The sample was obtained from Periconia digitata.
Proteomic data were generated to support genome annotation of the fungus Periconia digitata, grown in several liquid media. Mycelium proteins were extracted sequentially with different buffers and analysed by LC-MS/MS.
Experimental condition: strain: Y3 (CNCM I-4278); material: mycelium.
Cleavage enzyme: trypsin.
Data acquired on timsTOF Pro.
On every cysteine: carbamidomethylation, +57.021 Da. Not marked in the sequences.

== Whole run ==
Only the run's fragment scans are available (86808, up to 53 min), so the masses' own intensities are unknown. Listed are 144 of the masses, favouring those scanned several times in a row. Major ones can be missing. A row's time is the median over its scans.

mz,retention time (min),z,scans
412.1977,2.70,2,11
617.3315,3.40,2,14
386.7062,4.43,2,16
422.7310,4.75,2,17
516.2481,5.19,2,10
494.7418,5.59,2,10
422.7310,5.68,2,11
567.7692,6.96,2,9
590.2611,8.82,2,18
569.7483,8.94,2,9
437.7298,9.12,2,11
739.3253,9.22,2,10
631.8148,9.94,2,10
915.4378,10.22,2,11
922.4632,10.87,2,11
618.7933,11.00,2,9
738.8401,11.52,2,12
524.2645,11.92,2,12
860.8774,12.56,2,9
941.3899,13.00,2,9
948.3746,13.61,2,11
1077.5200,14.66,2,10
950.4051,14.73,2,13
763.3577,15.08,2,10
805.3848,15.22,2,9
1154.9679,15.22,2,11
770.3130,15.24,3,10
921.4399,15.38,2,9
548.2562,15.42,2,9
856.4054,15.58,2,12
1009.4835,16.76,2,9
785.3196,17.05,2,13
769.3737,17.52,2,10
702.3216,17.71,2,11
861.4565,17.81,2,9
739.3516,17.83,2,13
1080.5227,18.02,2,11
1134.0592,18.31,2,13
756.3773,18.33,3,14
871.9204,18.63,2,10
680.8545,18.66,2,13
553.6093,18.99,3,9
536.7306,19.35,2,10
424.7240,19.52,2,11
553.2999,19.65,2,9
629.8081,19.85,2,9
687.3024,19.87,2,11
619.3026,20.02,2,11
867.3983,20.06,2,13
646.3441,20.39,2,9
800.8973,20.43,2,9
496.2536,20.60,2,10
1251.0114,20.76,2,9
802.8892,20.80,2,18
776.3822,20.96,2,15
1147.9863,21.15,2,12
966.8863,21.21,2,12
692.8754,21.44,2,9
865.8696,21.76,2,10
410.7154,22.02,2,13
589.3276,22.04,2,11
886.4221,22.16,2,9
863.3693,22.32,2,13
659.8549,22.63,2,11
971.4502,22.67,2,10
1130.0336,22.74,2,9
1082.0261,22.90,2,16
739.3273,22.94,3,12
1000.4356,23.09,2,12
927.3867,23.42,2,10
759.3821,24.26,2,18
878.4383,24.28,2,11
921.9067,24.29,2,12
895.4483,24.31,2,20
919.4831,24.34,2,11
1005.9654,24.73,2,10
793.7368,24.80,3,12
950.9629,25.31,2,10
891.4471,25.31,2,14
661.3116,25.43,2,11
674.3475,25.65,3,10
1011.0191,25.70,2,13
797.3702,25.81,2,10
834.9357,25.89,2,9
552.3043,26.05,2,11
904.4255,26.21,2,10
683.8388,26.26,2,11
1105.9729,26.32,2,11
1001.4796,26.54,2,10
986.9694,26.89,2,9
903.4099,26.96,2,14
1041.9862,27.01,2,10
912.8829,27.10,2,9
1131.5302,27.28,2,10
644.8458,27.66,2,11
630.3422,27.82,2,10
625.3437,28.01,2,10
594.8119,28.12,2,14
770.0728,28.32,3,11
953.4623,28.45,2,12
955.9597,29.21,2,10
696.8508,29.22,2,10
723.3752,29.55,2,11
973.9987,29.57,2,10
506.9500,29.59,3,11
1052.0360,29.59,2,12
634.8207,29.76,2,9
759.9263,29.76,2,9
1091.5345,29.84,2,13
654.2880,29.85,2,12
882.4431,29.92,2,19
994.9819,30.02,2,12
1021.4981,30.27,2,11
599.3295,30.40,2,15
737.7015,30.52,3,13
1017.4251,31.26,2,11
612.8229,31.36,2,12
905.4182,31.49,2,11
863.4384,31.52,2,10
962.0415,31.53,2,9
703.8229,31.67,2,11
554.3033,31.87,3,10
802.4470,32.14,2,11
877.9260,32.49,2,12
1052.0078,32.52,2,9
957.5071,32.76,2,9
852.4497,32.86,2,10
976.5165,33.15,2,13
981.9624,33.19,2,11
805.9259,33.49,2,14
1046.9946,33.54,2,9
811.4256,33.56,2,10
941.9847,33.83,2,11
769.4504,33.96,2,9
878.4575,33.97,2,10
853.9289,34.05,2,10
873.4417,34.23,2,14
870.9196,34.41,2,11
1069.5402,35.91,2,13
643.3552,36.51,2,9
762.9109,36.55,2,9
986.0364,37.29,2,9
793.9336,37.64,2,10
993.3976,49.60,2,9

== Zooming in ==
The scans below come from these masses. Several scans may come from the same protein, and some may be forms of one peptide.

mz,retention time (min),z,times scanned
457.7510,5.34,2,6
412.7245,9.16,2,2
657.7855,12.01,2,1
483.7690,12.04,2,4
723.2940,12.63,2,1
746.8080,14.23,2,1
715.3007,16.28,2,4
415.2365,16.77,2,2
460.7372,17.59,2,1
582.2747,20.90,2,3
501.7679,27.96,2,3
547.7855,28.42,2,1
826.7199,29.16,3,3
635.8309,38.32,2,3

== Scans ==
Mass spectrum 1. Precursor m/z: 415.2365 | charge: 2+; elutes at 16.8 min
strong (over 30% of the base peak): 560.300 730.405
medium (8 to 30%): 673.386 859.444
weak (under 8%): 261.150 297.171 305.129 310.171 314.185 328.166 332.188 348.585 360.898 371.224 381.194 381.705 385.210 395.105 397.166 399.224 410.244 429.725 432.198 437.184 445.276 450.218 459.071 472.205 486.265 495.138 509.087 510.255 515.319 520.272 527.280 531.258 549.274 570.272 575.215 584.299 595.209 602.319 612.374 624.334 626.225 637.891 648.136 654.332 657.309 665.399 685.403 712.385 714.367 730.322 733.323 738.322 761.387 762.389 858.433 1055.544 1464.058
ID: VGLDIQGK
How sure: high
From: Isocitrate dehydrogenase [NAD] subunit 1, mitochondrial (PDIGIT_LOCUS15233, A0A9W4UTF7)
Annotated peaks:
332.19  y3+ +QGK
445.28  y4+ +I
560.30  y5+ +D
673.39  y6+ +L
730.41  y7+ +G
385.21  b4+
712.39  y7-H2O+
399.22  int. GLDI

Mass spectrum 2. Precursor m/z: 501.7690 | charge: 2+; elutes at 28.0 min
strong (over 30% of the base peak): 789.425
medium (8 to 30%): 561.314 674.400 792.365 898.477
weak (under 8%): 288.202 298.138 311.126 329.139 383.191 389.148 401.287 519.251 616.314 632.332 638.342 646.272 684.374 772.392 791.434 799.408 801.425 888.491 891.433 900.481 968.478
ID: NVDLCIIR
How sure: high
From: Isocitrate dehydrogenase [NAD] subunit 1, mitochondrial (PDIGIT_LOCUS15233, A0A9W4UTF7)
Annotated peaks:
288.20  y2+ +IR
401.29  y3+ +I
561.31  y4+ +C
674.40  y5+ +L
789.43  y6+ +D
888.49  y7+ +V
329.14  b3+ +NVD
772.39  y6-NH3+
389.15  int. DLC

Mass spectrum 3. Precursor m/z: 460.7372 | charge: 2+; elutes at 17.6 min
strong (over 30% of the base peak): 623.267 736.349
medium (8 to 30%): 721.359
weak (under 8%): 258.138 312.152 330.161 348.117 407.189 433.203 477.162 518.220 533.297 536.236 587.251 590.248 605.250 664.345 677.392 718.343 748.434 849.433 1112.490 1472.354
ID: AILSEMEK
How sure: high
From: Isocitrate dehydrogenase [NAD] subunit 1, mitochondrial (PDIGIT_LOCUS15233, A0A9W4UTF7)
Annotated peaks:
407.19  y3+ +MEK
536.24  y4+ +E
623.27  y5+ +S
736.35  y6+ +L
849.43  y7+ +I
518.22  y4-H2O+
605.25  y5-H2O+
718.34  y6-H2O+
312.15  int. LSE-H2O
330.16  int. LSE
348.12  int. SEM
477.16  int. SEME

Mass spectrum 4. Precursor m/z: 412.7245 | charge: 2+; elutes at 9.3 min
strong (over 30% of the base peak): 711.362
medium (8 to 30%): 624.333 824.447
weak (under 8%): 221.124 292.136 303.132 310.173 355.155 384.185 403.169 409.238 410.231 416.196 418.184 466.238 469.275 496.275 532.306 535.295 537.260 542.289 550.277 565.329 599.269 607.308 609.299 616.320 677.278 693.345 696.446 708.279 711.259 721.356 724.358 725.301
ID: ISQSVYK
How sure: high
From: Isocitrate dehydrogenase [NAD] subunit 1, mitochondrial (PDIGIT_LOCUS15233, A0A9W4UTF7)
Annotated peaks:
310.17  y2+ +YK
409.24  y3+ +V
496.28  y4+ +S
624.33  y5+ +Q
711.36  y6+ +S
607.31  y5-NH3+
693.35  y6-H2O+
824.45  p+

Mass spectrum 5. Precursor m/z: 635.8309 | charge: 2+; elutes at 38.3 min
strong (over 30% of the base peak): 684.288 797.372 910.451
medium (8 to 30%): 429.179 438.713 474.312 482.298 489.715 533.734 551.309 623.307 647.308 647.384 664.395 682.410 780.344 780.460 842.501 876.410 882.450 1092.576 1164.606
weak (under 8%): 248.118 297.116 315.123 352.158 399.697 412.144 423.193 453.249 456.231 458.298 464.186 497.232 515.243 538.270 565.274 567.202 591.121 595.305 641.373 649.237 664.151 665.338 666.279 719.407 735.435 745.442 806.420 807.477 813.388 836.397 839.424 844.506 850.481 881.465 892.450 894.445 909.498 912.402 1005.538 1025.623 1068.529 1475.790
ID: DQANPSALILSAA
How sure: fairly high
From: Isocitrate dehydrogenase [NAD] subunit 1, mitochondrial (PDIGIT_LOCUS15233, A0A9W4UTF7)
Annotated peaks:
248.12  y3+ +SAA
745.44  y8+
842.50  y9+ +P
315.12  b3+ +DQA
429.18  b4+ +N
684.29  b7+ +PSA
797.37  b8+ +L
910.45  b9+ +I
297.12  b3-H2O+
412.14  b4-NH3+
666.28  b7-H2O+
780.34  b8-NH3+
892.45  b9-H2O+
1005.54  b10-H2O+
1092.58  b11-H2O+
1164.61  b12-NH3+
482.30  int. PSALI

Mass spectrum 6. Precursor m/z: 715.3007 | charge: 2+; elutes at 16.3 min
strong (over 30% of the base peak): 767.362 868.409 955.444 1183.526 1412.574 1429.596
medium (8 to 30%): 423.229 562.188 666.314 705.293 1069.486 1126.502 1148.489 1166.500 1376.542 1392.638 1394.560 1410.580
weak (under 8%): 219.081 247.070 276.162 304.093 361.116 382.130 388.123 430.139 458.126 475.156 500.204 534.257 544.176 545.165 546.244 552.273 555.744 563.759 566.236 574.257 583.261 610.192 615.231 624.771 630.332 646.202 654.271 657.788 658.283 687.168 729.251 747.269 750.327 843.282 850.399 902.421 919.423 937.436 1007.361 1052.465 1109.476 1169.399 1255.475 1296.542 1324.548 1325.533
ID: DMGGNSTTNEFTR
How sure: high
From: Isocitrate dehydrogenase [NAD] subunit 1, mitochondrial (PDIGIT_LOCUS15233, A0A9W4UTF7)
Annotated peaks:
276.16  y2+ +TR
423.23  y3+ +F
552.27  y4+ +E
666.31  y5+ +N
767.36  y6+ +T
868.41  y7+ +T
955.44  y8+ +S
1069.49  y9+ +N
1126.50  y10+ +G
563.76  y10++
1183.53  y11+ +G
657.79  y12++ +M
247.07  b2+ +DM
304.09  b3+ +G
361.12  b4+ +G
475.16  b5+ +N
562.19  b6+ +S
1007.36  b10+
1255.48  b12+ +FT
534.26  y4-H2O+
750.33  y6-NH3+
850.40  y7-H2O+
937.44  y8-H2O+
1052.47  y9-NH3+
1109.48  y10-NH3+
1166.50  y11-NH3+
583.26  y11-H2O++
1296.54  y12-H2O+
458.13  b5-NH3+
544.18  b6-H2O+
545.17  b6-NH3+
646.20  b7-NH3+
747.27  b8-NH3+
219.08  a2+
1429.60  p+

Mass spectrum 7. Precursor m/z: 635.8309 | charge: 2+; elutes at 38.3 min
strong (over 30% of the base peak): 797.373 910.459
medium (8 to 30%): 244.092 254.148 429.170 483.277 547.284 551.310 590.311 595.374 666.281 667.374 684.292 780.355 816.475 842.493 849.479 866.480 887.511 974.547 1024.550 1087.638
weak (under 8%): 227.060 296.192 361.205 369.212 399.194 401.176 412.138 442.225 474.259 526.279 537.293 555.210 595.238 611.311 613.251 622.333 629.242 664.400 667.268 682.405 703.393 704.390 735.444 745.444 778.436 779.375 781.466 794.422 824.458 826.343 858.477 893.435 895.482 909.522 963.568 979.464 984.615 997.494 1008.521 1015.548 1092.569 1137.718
The same precursor as scan 5 and at about the same time. Shared peaks include that scan's b4+, b7+, b8+, b9+, y8+ and y9+.
ID: DQANPSALILSAA
How sure: high
From: Isocitrate dehydrogenase [NAD] subunit 1, mitochondrial (PDIGIT_LOCUS15233, A0A9W4UTF7)
Annotated peaks:
361.21  y4+
745.44  y8+
842.49  y9+ +P
244.09  b2+ +DQ
429.17  b4+ +AN
613.25  b6+ +PS
684.29  b7+ +A
797.37  b8+ +L
910.46  b9+ +I
412.14  b4-NH3+
595.24  b6-H2O+
666.28  b7-H2O+
667.27  b7-NH3+
779.38  b8-H2O+
780.36  b8-NH3+
893.44  b9-NH3+
1092.57  b11-H2O+
401.18  a4+
369.21  int. PSAL
595.37  int. PSALIL

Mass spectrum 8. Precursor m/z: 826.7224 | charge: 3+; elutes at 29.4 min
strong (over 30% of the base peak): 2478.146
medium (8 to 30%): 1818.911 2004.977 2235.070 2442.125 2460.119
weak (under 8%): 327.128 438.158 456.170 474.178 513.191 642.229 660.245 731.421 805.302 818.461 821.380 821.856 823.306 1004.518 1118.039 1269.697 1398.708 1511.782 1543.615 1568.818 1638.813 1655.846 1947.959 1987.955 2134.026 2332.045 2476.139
ID: ENTEGEYSGLEHQSVSGVVESLK
How sure: high
From: Isocitrate dehydrogenase [NAD] subunit 1, mitochondrial (PDIGIT_LOCUS15233, A0A9W4UTF7)
Annotated peaks:
731.42  y7+
818.46  y8+ +S
1398.71  y13+
1511.78  y14+ +L
1568.82  y15+ +G
1655.85  y16+ +S
1818.91  y17+ +Y
1947.96  y18+ +E
2004.98  y19+ +G
2134.03  y20+ +E
2235.07  y21+ +T
1118.04  y21++
474.18  b4+
660.25  b6+ +GE
823.31  b7+ +Y
2332.05  b22+
1638.81  y16-NH3+
1987.96  y19-NH3+
327.13  b3-H2O+
456.17  b4-H2O+
513.19  b5-H2O+
642.23  b6-H2O+
805.30  b7-H2O+
1543.62  b14-H2O+
821.86  b15-H2O++
2478.15  p+

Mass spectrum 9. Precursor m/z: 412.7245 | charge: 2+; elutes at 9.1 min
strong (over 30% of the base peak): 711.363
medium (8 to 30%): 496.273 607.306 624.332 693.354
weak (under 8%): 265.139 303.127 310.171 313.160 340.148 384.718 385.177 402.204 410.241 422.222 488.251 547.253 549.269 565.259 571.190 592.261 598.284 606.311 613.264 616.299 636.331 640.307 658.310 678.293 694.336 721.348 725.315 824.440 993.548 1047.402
The same precursor as scan 4 and at about the same time. The peaks in common include that scan's y2+, y4+, y5+ and y6+.
ID: ISQSVYK
How sure: high
From: Isocitrate dehydrogenase [NAD] subunit 1, mitochondrial (PDIGIT_LOCUS15233, A0A9W4UTF7)
Annotated peaks:
310.17  y2+ +YK
496.27  y4+ +SV
624.33  y5+ +Q
711.36  y6+ +S
607.31  y5-NH3+
693.35  y6-H2O+
694.34  y6-NH3+

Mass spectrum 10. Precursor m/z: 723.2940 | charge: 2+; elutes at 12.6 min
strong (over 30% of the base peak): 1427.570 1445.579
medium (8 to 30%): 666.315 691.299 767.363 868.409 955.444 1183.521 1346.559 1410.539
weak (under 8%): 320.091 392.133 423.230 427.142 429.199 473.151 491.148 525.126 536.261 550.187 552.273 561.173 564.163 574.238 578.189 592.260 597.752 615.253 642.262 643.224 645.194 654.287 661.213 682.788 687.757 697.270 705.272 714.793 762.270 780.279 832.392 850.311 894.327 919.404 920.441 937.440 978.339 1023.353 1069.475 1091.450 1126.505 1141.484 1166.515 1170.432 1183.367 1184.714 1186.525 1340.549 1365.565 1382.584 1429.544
Compared with scan 6, this peptide measures about 15.99 Da heavier. The peaks in common include scan 6's y4+, y5+, y6+, y7+, y8+, y9+, y10+ and y11+. Moved by the same mass: that scan's b5+ to 491.15, b6+ to 578.19, b10+ to 1023.35.
ID: DM(+15.99)GGNSTTNEFTR
How sure: high
From: Isocitrate dehydrogenase [NAD] subunit 1, mitochondrial (PDIGIT_LOCUS15233, A0A9W4UTF7)
Annotated peaks:
423.23  y3+ +FTR
552.27  y4+ +E
666.32  y5+ +N
767.36  y6+ +T
868.41  y7+ +T
955.44  y8+ +S
1069.48  y9+ +N
1126.51  y10+ +G
1183.52  y11+ +G
592.26  y11++
320.09  b3+ +DM(+15.99)G
491.15  b5+ +GN
578.19  b6+ +S
780.28  b8+ +TT
894.33  b9+ +N
1023.35  b10+ +E
1170.43  b11+ +F
937.44  y8-H2O+
1166.52  y11-NH3+
473.15  b5-H2O+
661.21  b7-H2O+
762.27  b8-H2O+
550.19  a6+
691.30  p-CH4SO++
714.79  p-NH3++
1445.58  p+

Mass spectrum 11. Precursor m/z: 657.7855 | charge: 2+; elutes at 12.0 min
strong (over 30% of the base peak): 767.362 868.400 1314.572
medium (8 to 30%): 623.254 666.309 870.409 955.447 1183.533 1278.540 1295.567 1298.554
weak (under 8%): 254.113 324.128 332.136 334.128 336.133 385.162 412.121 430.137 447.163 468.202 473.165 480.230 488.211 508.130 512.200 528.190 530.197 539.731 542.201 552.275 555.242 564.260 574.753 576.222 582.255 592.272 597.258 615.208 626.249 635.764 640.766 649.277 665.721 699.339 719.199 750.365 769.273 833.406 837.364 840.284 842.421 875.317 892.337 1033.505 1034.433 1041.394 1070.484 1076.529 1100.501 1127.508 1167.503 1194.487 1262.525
Against scan 6, this peptide measures about 115.03 Da lighter. The peaks in common include scan 6's y4+, y5+, y6+, y7+, y8+ and y11+. Shifted by that mass: that scan's b6+ to 447.16 (b5+ here), b10+ to 892.34 (b9+ here).
ID: MGGNSTTNEFTR
How sure: high
From: Isocitrate dehydrogenase [NAD] subunit 1, mitochondrial (PDIGIT_LOCUS15233, A0A9W4UTF7)
Annotated peaks:
552.28  y4+
666.31  y5+ +N
767.36  y6+ +T
868.40  y7+ +T
955.45  y8+ +S
1183.53  y11+ +GGN
592.27  y11++
447.16  b5+
892.34  b9+
555.24  y10-NH3++
430.14  b5-NH3+
530.20  b6-H2O+
875.32  b9-NH3+
649.28  p-NH3++
1314.57  p+

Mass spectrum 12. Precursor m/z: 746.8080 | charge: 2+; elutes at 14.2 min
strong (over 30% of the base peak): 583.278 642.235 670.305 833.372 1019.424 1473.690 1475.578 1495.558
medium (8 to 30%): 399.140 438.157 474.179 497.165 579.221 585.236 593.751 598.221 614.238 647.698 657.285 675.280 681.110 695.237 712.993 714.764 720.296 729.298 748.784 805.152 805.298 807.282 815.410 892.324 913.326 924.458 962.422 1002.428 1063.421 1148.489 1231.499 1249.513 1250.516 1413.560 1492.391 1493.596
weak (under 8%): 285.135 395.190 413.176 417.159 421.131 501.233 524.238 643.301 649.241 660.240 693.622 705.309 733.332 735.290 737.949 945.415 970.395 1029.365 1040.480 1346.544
Against scan 8, the neutral mass is about 985.54 Da lighter. Recurring here: that scan's b4+ and b6+. Shifted by that mass: scan 8's y15+ to 583.28 (y5+ here), y16+ to 670.31 (y6+ here), y17+ to 833.37 (y7+ here), y18+ to 962.42 (y8+ here), y19+ to 1019.42 (y9+ here).
ID: ENTEGEYSGLEHQ
How sure: high
From: Isocitrate dehydrogenase [NAD] subunit 1, mitochondrial (PDIGIT_LOCUS15233, A0A9W4UTF7)
Annotated peaks:
413.18  y3+ +EHQ
583.28  y5+ +GL
670.31  y6+ +S
833.37  y7+ +Y
962.42  y8+ +E
1019.42  y9+ +G
1148.49  y10+ +E
1249.51  y11+ +T
474.18  b4+
660.24  b6+ +GE
1346.54  b12+
1002.43  y9-NH3+
1231.50  y11-H2O+
642.24  b6-H2O+
805.30  b7-H2O+
892.32  b8-H2O+
1063.42  b10-NH3+
417.16  int. TEGE
1250.52  y11+ 13C

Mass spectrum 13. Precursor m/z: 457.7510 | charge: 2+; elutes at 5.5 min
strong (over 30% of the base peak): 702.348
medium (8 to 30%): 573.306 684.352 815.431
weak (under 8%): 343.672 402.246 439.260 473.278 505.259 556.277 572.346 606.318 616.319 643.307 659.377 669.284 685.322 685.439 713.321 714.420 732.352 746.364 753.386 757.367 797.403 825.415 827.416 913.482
ID: VIENGQVR
How sure: high
From: Isocitrate dehydrogenase [NAD] subunit 1, mitochondrial (PDIGIT_LOCUS15233, A0A9W4UTF7)
Annotated peaks:
402.25  y3+ +QVR
573.31  y5+ +NG
702.35  y6+ +E
815.43  y7+ +I
556.28  y5-NH3+
684.35  y6-H2O+
685.32  y6-NH3+

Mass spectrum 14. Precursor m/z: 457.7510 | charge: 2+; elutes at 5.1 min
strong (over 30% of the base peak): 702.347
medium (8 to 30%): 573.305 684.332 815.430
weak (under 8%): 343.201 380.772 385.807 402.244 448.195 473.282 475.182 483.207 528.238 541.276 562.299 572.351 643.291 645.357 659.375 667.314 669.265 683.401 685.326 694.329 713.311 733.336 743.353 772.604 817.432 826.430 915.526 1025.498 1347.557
The same precursor as scan 13 and at about the same time. The peaks in common include that scan's y3+, y5+, y6+ and y7+.
ID: VIENGQVR
How sure: high
From: Isocitrate dehydrogenase [NAD] subunit 1, mitochondrial (PDIGIT_LOCUS15233, A0A9W4UTF7)
Annotated peaks:
402.24  y3+ +QVR
573.31  y5+ +NG
702.35  y6+ +E
815.43  y7+ +I
684.33  y6-H2O+
685.33  y6-NH3+

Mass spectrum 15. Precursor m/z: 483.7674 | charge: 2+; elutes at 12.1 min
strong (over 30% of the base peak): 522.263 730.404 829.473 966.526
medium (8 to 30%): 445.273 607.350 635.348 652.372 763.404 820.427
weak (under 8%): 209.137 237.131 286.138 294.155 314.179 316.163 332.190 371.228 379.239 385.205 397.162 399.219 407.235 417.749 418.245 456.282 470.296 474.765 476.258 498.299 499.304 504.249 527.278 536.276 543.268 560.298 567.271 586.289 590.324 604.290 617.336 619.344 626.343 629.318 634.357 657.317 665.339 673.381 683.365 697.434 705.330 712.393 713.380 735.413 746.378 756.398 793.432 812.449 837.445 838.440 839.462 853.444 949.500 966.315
Against scan 1, this peptide measures about 137.06 Da heavier. Shared peaks include scan 1's y3+, y4+, y5+, y6+ and y7+. Shifted by that mass: scan 1's b4+ to 522.26 (b5+ here).
ID: HVGLDIQGK
How sure: high
From: Isocitrate dehydrogenase [NAD] subunit 1, mitochondrial (PDIGIT_LOCUS15233, A0A9W4UTF7)
Annotated peaks:
332.19  y3+ +QGK
445.27  y4+ +I
560.30  y5+ +D
673.38  y6+ +L
730.40  y7+ +G
829.47  y8+ +V
237.13  b2+ +HV
294.16  b3+ +G
407.24  b4+ +L
522.26  b5+ +D
635.35  b6+ +I
763.40  b7+ +Q
820.43  b8+ +G
314.18  y3-H2O+
543.27  y5-NH3+
712.39  y7-H2O+
713.38  y7-NH3+
812.45  y8-NH3+
504.25  b5-H2O+
617.34  b6-H2O+
746.38  b7-NH3+
209.14  a2+
379.24  a4+
607.35  a6+
735.41  a7+
474.77  p-H2O++
966.53  p+
286.14  int. GLD
385.21  int. VGLD
399.22  int. GLDI

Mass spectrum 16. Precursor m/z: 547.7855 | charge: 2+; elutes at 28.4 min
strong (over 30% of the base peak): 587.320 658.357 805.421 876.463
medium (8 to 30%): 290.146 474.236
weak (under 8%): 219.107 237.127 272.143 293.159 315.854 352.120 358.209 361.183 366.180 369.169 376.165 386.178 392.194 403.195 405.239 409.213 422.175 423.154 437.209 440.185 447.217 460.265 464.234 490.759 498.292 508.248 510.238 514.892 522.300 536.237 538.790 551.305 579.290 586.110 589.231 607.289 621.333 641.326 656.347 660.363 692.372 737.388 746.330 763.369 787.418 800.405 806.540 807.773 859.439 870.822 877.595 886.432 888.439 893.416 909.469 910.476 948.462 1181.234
ID: AFAFALANNR
How sure: high
From: Isocitrate dehydrogenase [NAD] subunit 1, mitochondrial (PDIGIT_LOCUS15233, A0A9W4UTF7)
Annotated peaks:
403.20  y3+ +NNR
474.24  y4+ +A
587.32  y5+ +L
658.36  y6+ +A
805.42  y7+ +F
876.46  y8+ +A
219.11  b2+ +AF
290.15  b3+ +A
437.21  b4+ +F
508.25  b5+ +A
621.33  b6+ +L
692.37  b7+ +A
386.18  y3-NH3+
641.33  y6-NH3+
859.44  y8-NH3+
366.18  int. FAF

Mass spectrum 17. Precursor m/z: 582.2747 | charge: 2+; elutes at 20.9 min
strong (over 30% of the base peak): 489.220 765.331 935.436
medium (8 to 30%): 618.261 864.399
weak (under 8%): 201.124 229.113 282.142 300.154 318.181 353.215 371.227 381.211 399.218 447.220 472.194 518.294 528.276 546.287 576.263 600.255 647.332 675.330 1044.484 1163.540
ID: EVAVFEPGCR
How sure: high
From: Isocitrate dehydrogenase [NAD] subunit 1, mitochondrial (PDIGIT_LOCUS15233, A0A9W4UTF7)
Annotated peaks:
489.22  y4+
618.26  y5+ +E
765.33  y6+ +F
864.40  y7+ +V
935.44  y8+ +A
229.11  b2+ +EV
300.15  b3+ +A
399.22  b4+ +V
546.29  b5+ +F
675.33  b6+ +E
472.19  y4-NH3+
600.26  y5-H2O+
282.14  b3-H2O+
381.21  b4-H2O+
528.28  b5-H2O+
201.12  a2+
371.23  a4+
518.29  a5+
647.33  a6+
1163.54  p+
318.18  int. AVF
447.22  int. AVFE

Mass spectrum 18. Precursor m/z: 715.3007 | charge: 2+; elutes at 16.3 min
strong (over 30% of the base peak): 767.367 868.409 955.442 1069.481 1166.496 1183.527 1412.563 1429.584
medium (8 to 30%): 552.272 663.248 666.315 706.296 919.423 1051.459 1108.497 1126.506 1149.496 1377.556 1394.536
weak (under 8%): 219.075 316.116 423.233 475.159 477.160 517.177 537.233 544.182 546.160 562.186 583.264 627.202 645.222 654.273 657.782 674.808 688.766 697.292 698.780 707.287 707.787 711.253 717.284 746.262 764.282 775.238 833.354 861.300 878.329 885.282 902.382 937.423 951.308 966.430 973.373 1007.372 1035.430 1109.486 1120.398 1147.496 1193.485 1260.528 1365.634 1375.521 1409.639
The same precursor as scan 6 and at about the same time. Shared peaks include scan 6's y5+, y6+, y7+, y8+, y9+, y10+, y11+ and y12++.
ID: DMGGNSTTNEFTR
How sure: high
From: Isocitrate dehydrogenase [NAD] subunit 1, mitochondrial (PDIGIT_LOCUS15233, A0A9W4UTF7)
Annotated peaks:
423.23  y3+ +FTR
552.27  y4+ +E
666.32  y5+ +N
767.37  y6+ +T
868.41  y7+ +T
955.44  y8+ +S
1069.48  y9+ +N
1126.51  y10+ +G
1183.53  y11+ +G
657.78  y12++ +M
475.16  b5+
562.19  b6+ +S
663.25  b7+ +T
764.28  b8+ +T
878.33  b9+ +N
1007.37  b10+ +E
937.42  y8-H2O+
1051.46  y9-H2O+
1108.50  y10-H2O+
1109.49  y10-NH3+
1166.50  y11-NH3+
583.26  y11-H2O++
544.18  b6-H2O+
645.22  b7-H2O+
746.26  b8-H2O+
861.30  b9-NH3+
219.08  a2+
706.30  p-H2O++
1429.58  p+

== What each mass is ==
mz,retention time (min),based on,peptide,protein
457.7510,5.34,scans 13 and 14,VIENGQVR,"Isocitrate dehydrogenase [NAD] subunit 1, mitochondrial (A0A9W4UTF7)"
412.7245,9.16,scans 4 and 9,ISQSVYK,"Isocitrate dehydrogenase [NAD] subunit 1, mitochondrial (A0A9W4UTF7)"
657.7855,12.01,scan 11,MGGNSTTNEFTR,"Isocitrate dehydrogenase [NAD] subunit 1, mitochondrial (A0A9W4UTF7)"
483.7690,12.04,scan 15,HVGLDIQGK,"Isocitrate dehydrogenase [NAD] subunit 1, mitochondrial (A0A9W4UTF7)"
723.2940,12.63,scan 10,DM(+15.99)GGNSTTNEFTR,"Isocitrate dehydrogenase [NAD] subunit 1, mitochondrial (A0A9W4UTF7)"
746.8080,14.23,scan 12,ENTEGEYSGLEHQ,"Isocitrate dehydrogenase [NAD] subunit 1, mitochondrial (A0A9W4UTF7)"
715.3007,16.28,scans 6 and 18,DMGGNSTTNEFTR,"Isocitrate dehydrogenase [NAD] subunit 1, mitochondrial (A0A9W4UTF7)"
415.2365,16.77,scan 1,VGLDIQGK,"Isocitrate dehydrogenase [NAD] subunit 1, mitochondrial (A0A9W4UTF7)"
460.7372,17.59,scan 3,AILSEMEK,"Isocitrate dehydrogenase [NAD] subunit 1, mitochondrial (A0A9W4UTF7)"
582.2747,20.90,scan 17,EVAVFEPGCR,"Isocitrate dehydrogenase [NAD] subunit 1, mitochondrial (A0A9W4UTF7)"
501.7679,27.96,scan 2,NVDLCIIR,"Isocitrate dehydrogenase [NAD] subunit 1, mitochondrial (A0A9W4UTF7)"
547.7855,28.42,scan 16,AFAFALANNR,"Isocitrate dehydrogenase [NAD] subunit 1, mitochondrial (A0A9W4UTF7)"
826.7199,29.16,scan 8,ENTEGEYSGLEHQSVSGVVESLK,"Isocitrate dehydrogenase [NAD] subunit 1, mitochondrial (A0A9W4UTF7)"
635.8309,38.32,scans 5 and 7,DQANPSALILSAA,"Isocitrate dehydrogenase [NAD] subunit 1, mitochondrial (A0A9W4UTF7)"

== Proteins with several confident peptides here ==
- Scans 1, 2, 3, 4, 5, 6, 7, 8, 9, 10, 11, 12, 13, 14, 15, 16, 17 and 18: 13 peptides of Isocitrate dehydrogenase [NAD] subunit 1, mitochondrial (PDIGIT_LOCUS15233, A0A9W4UTF7). These scans cover residues 157-187, 201-210, 299-330, 345-359 and 362-382 of its 383 residues.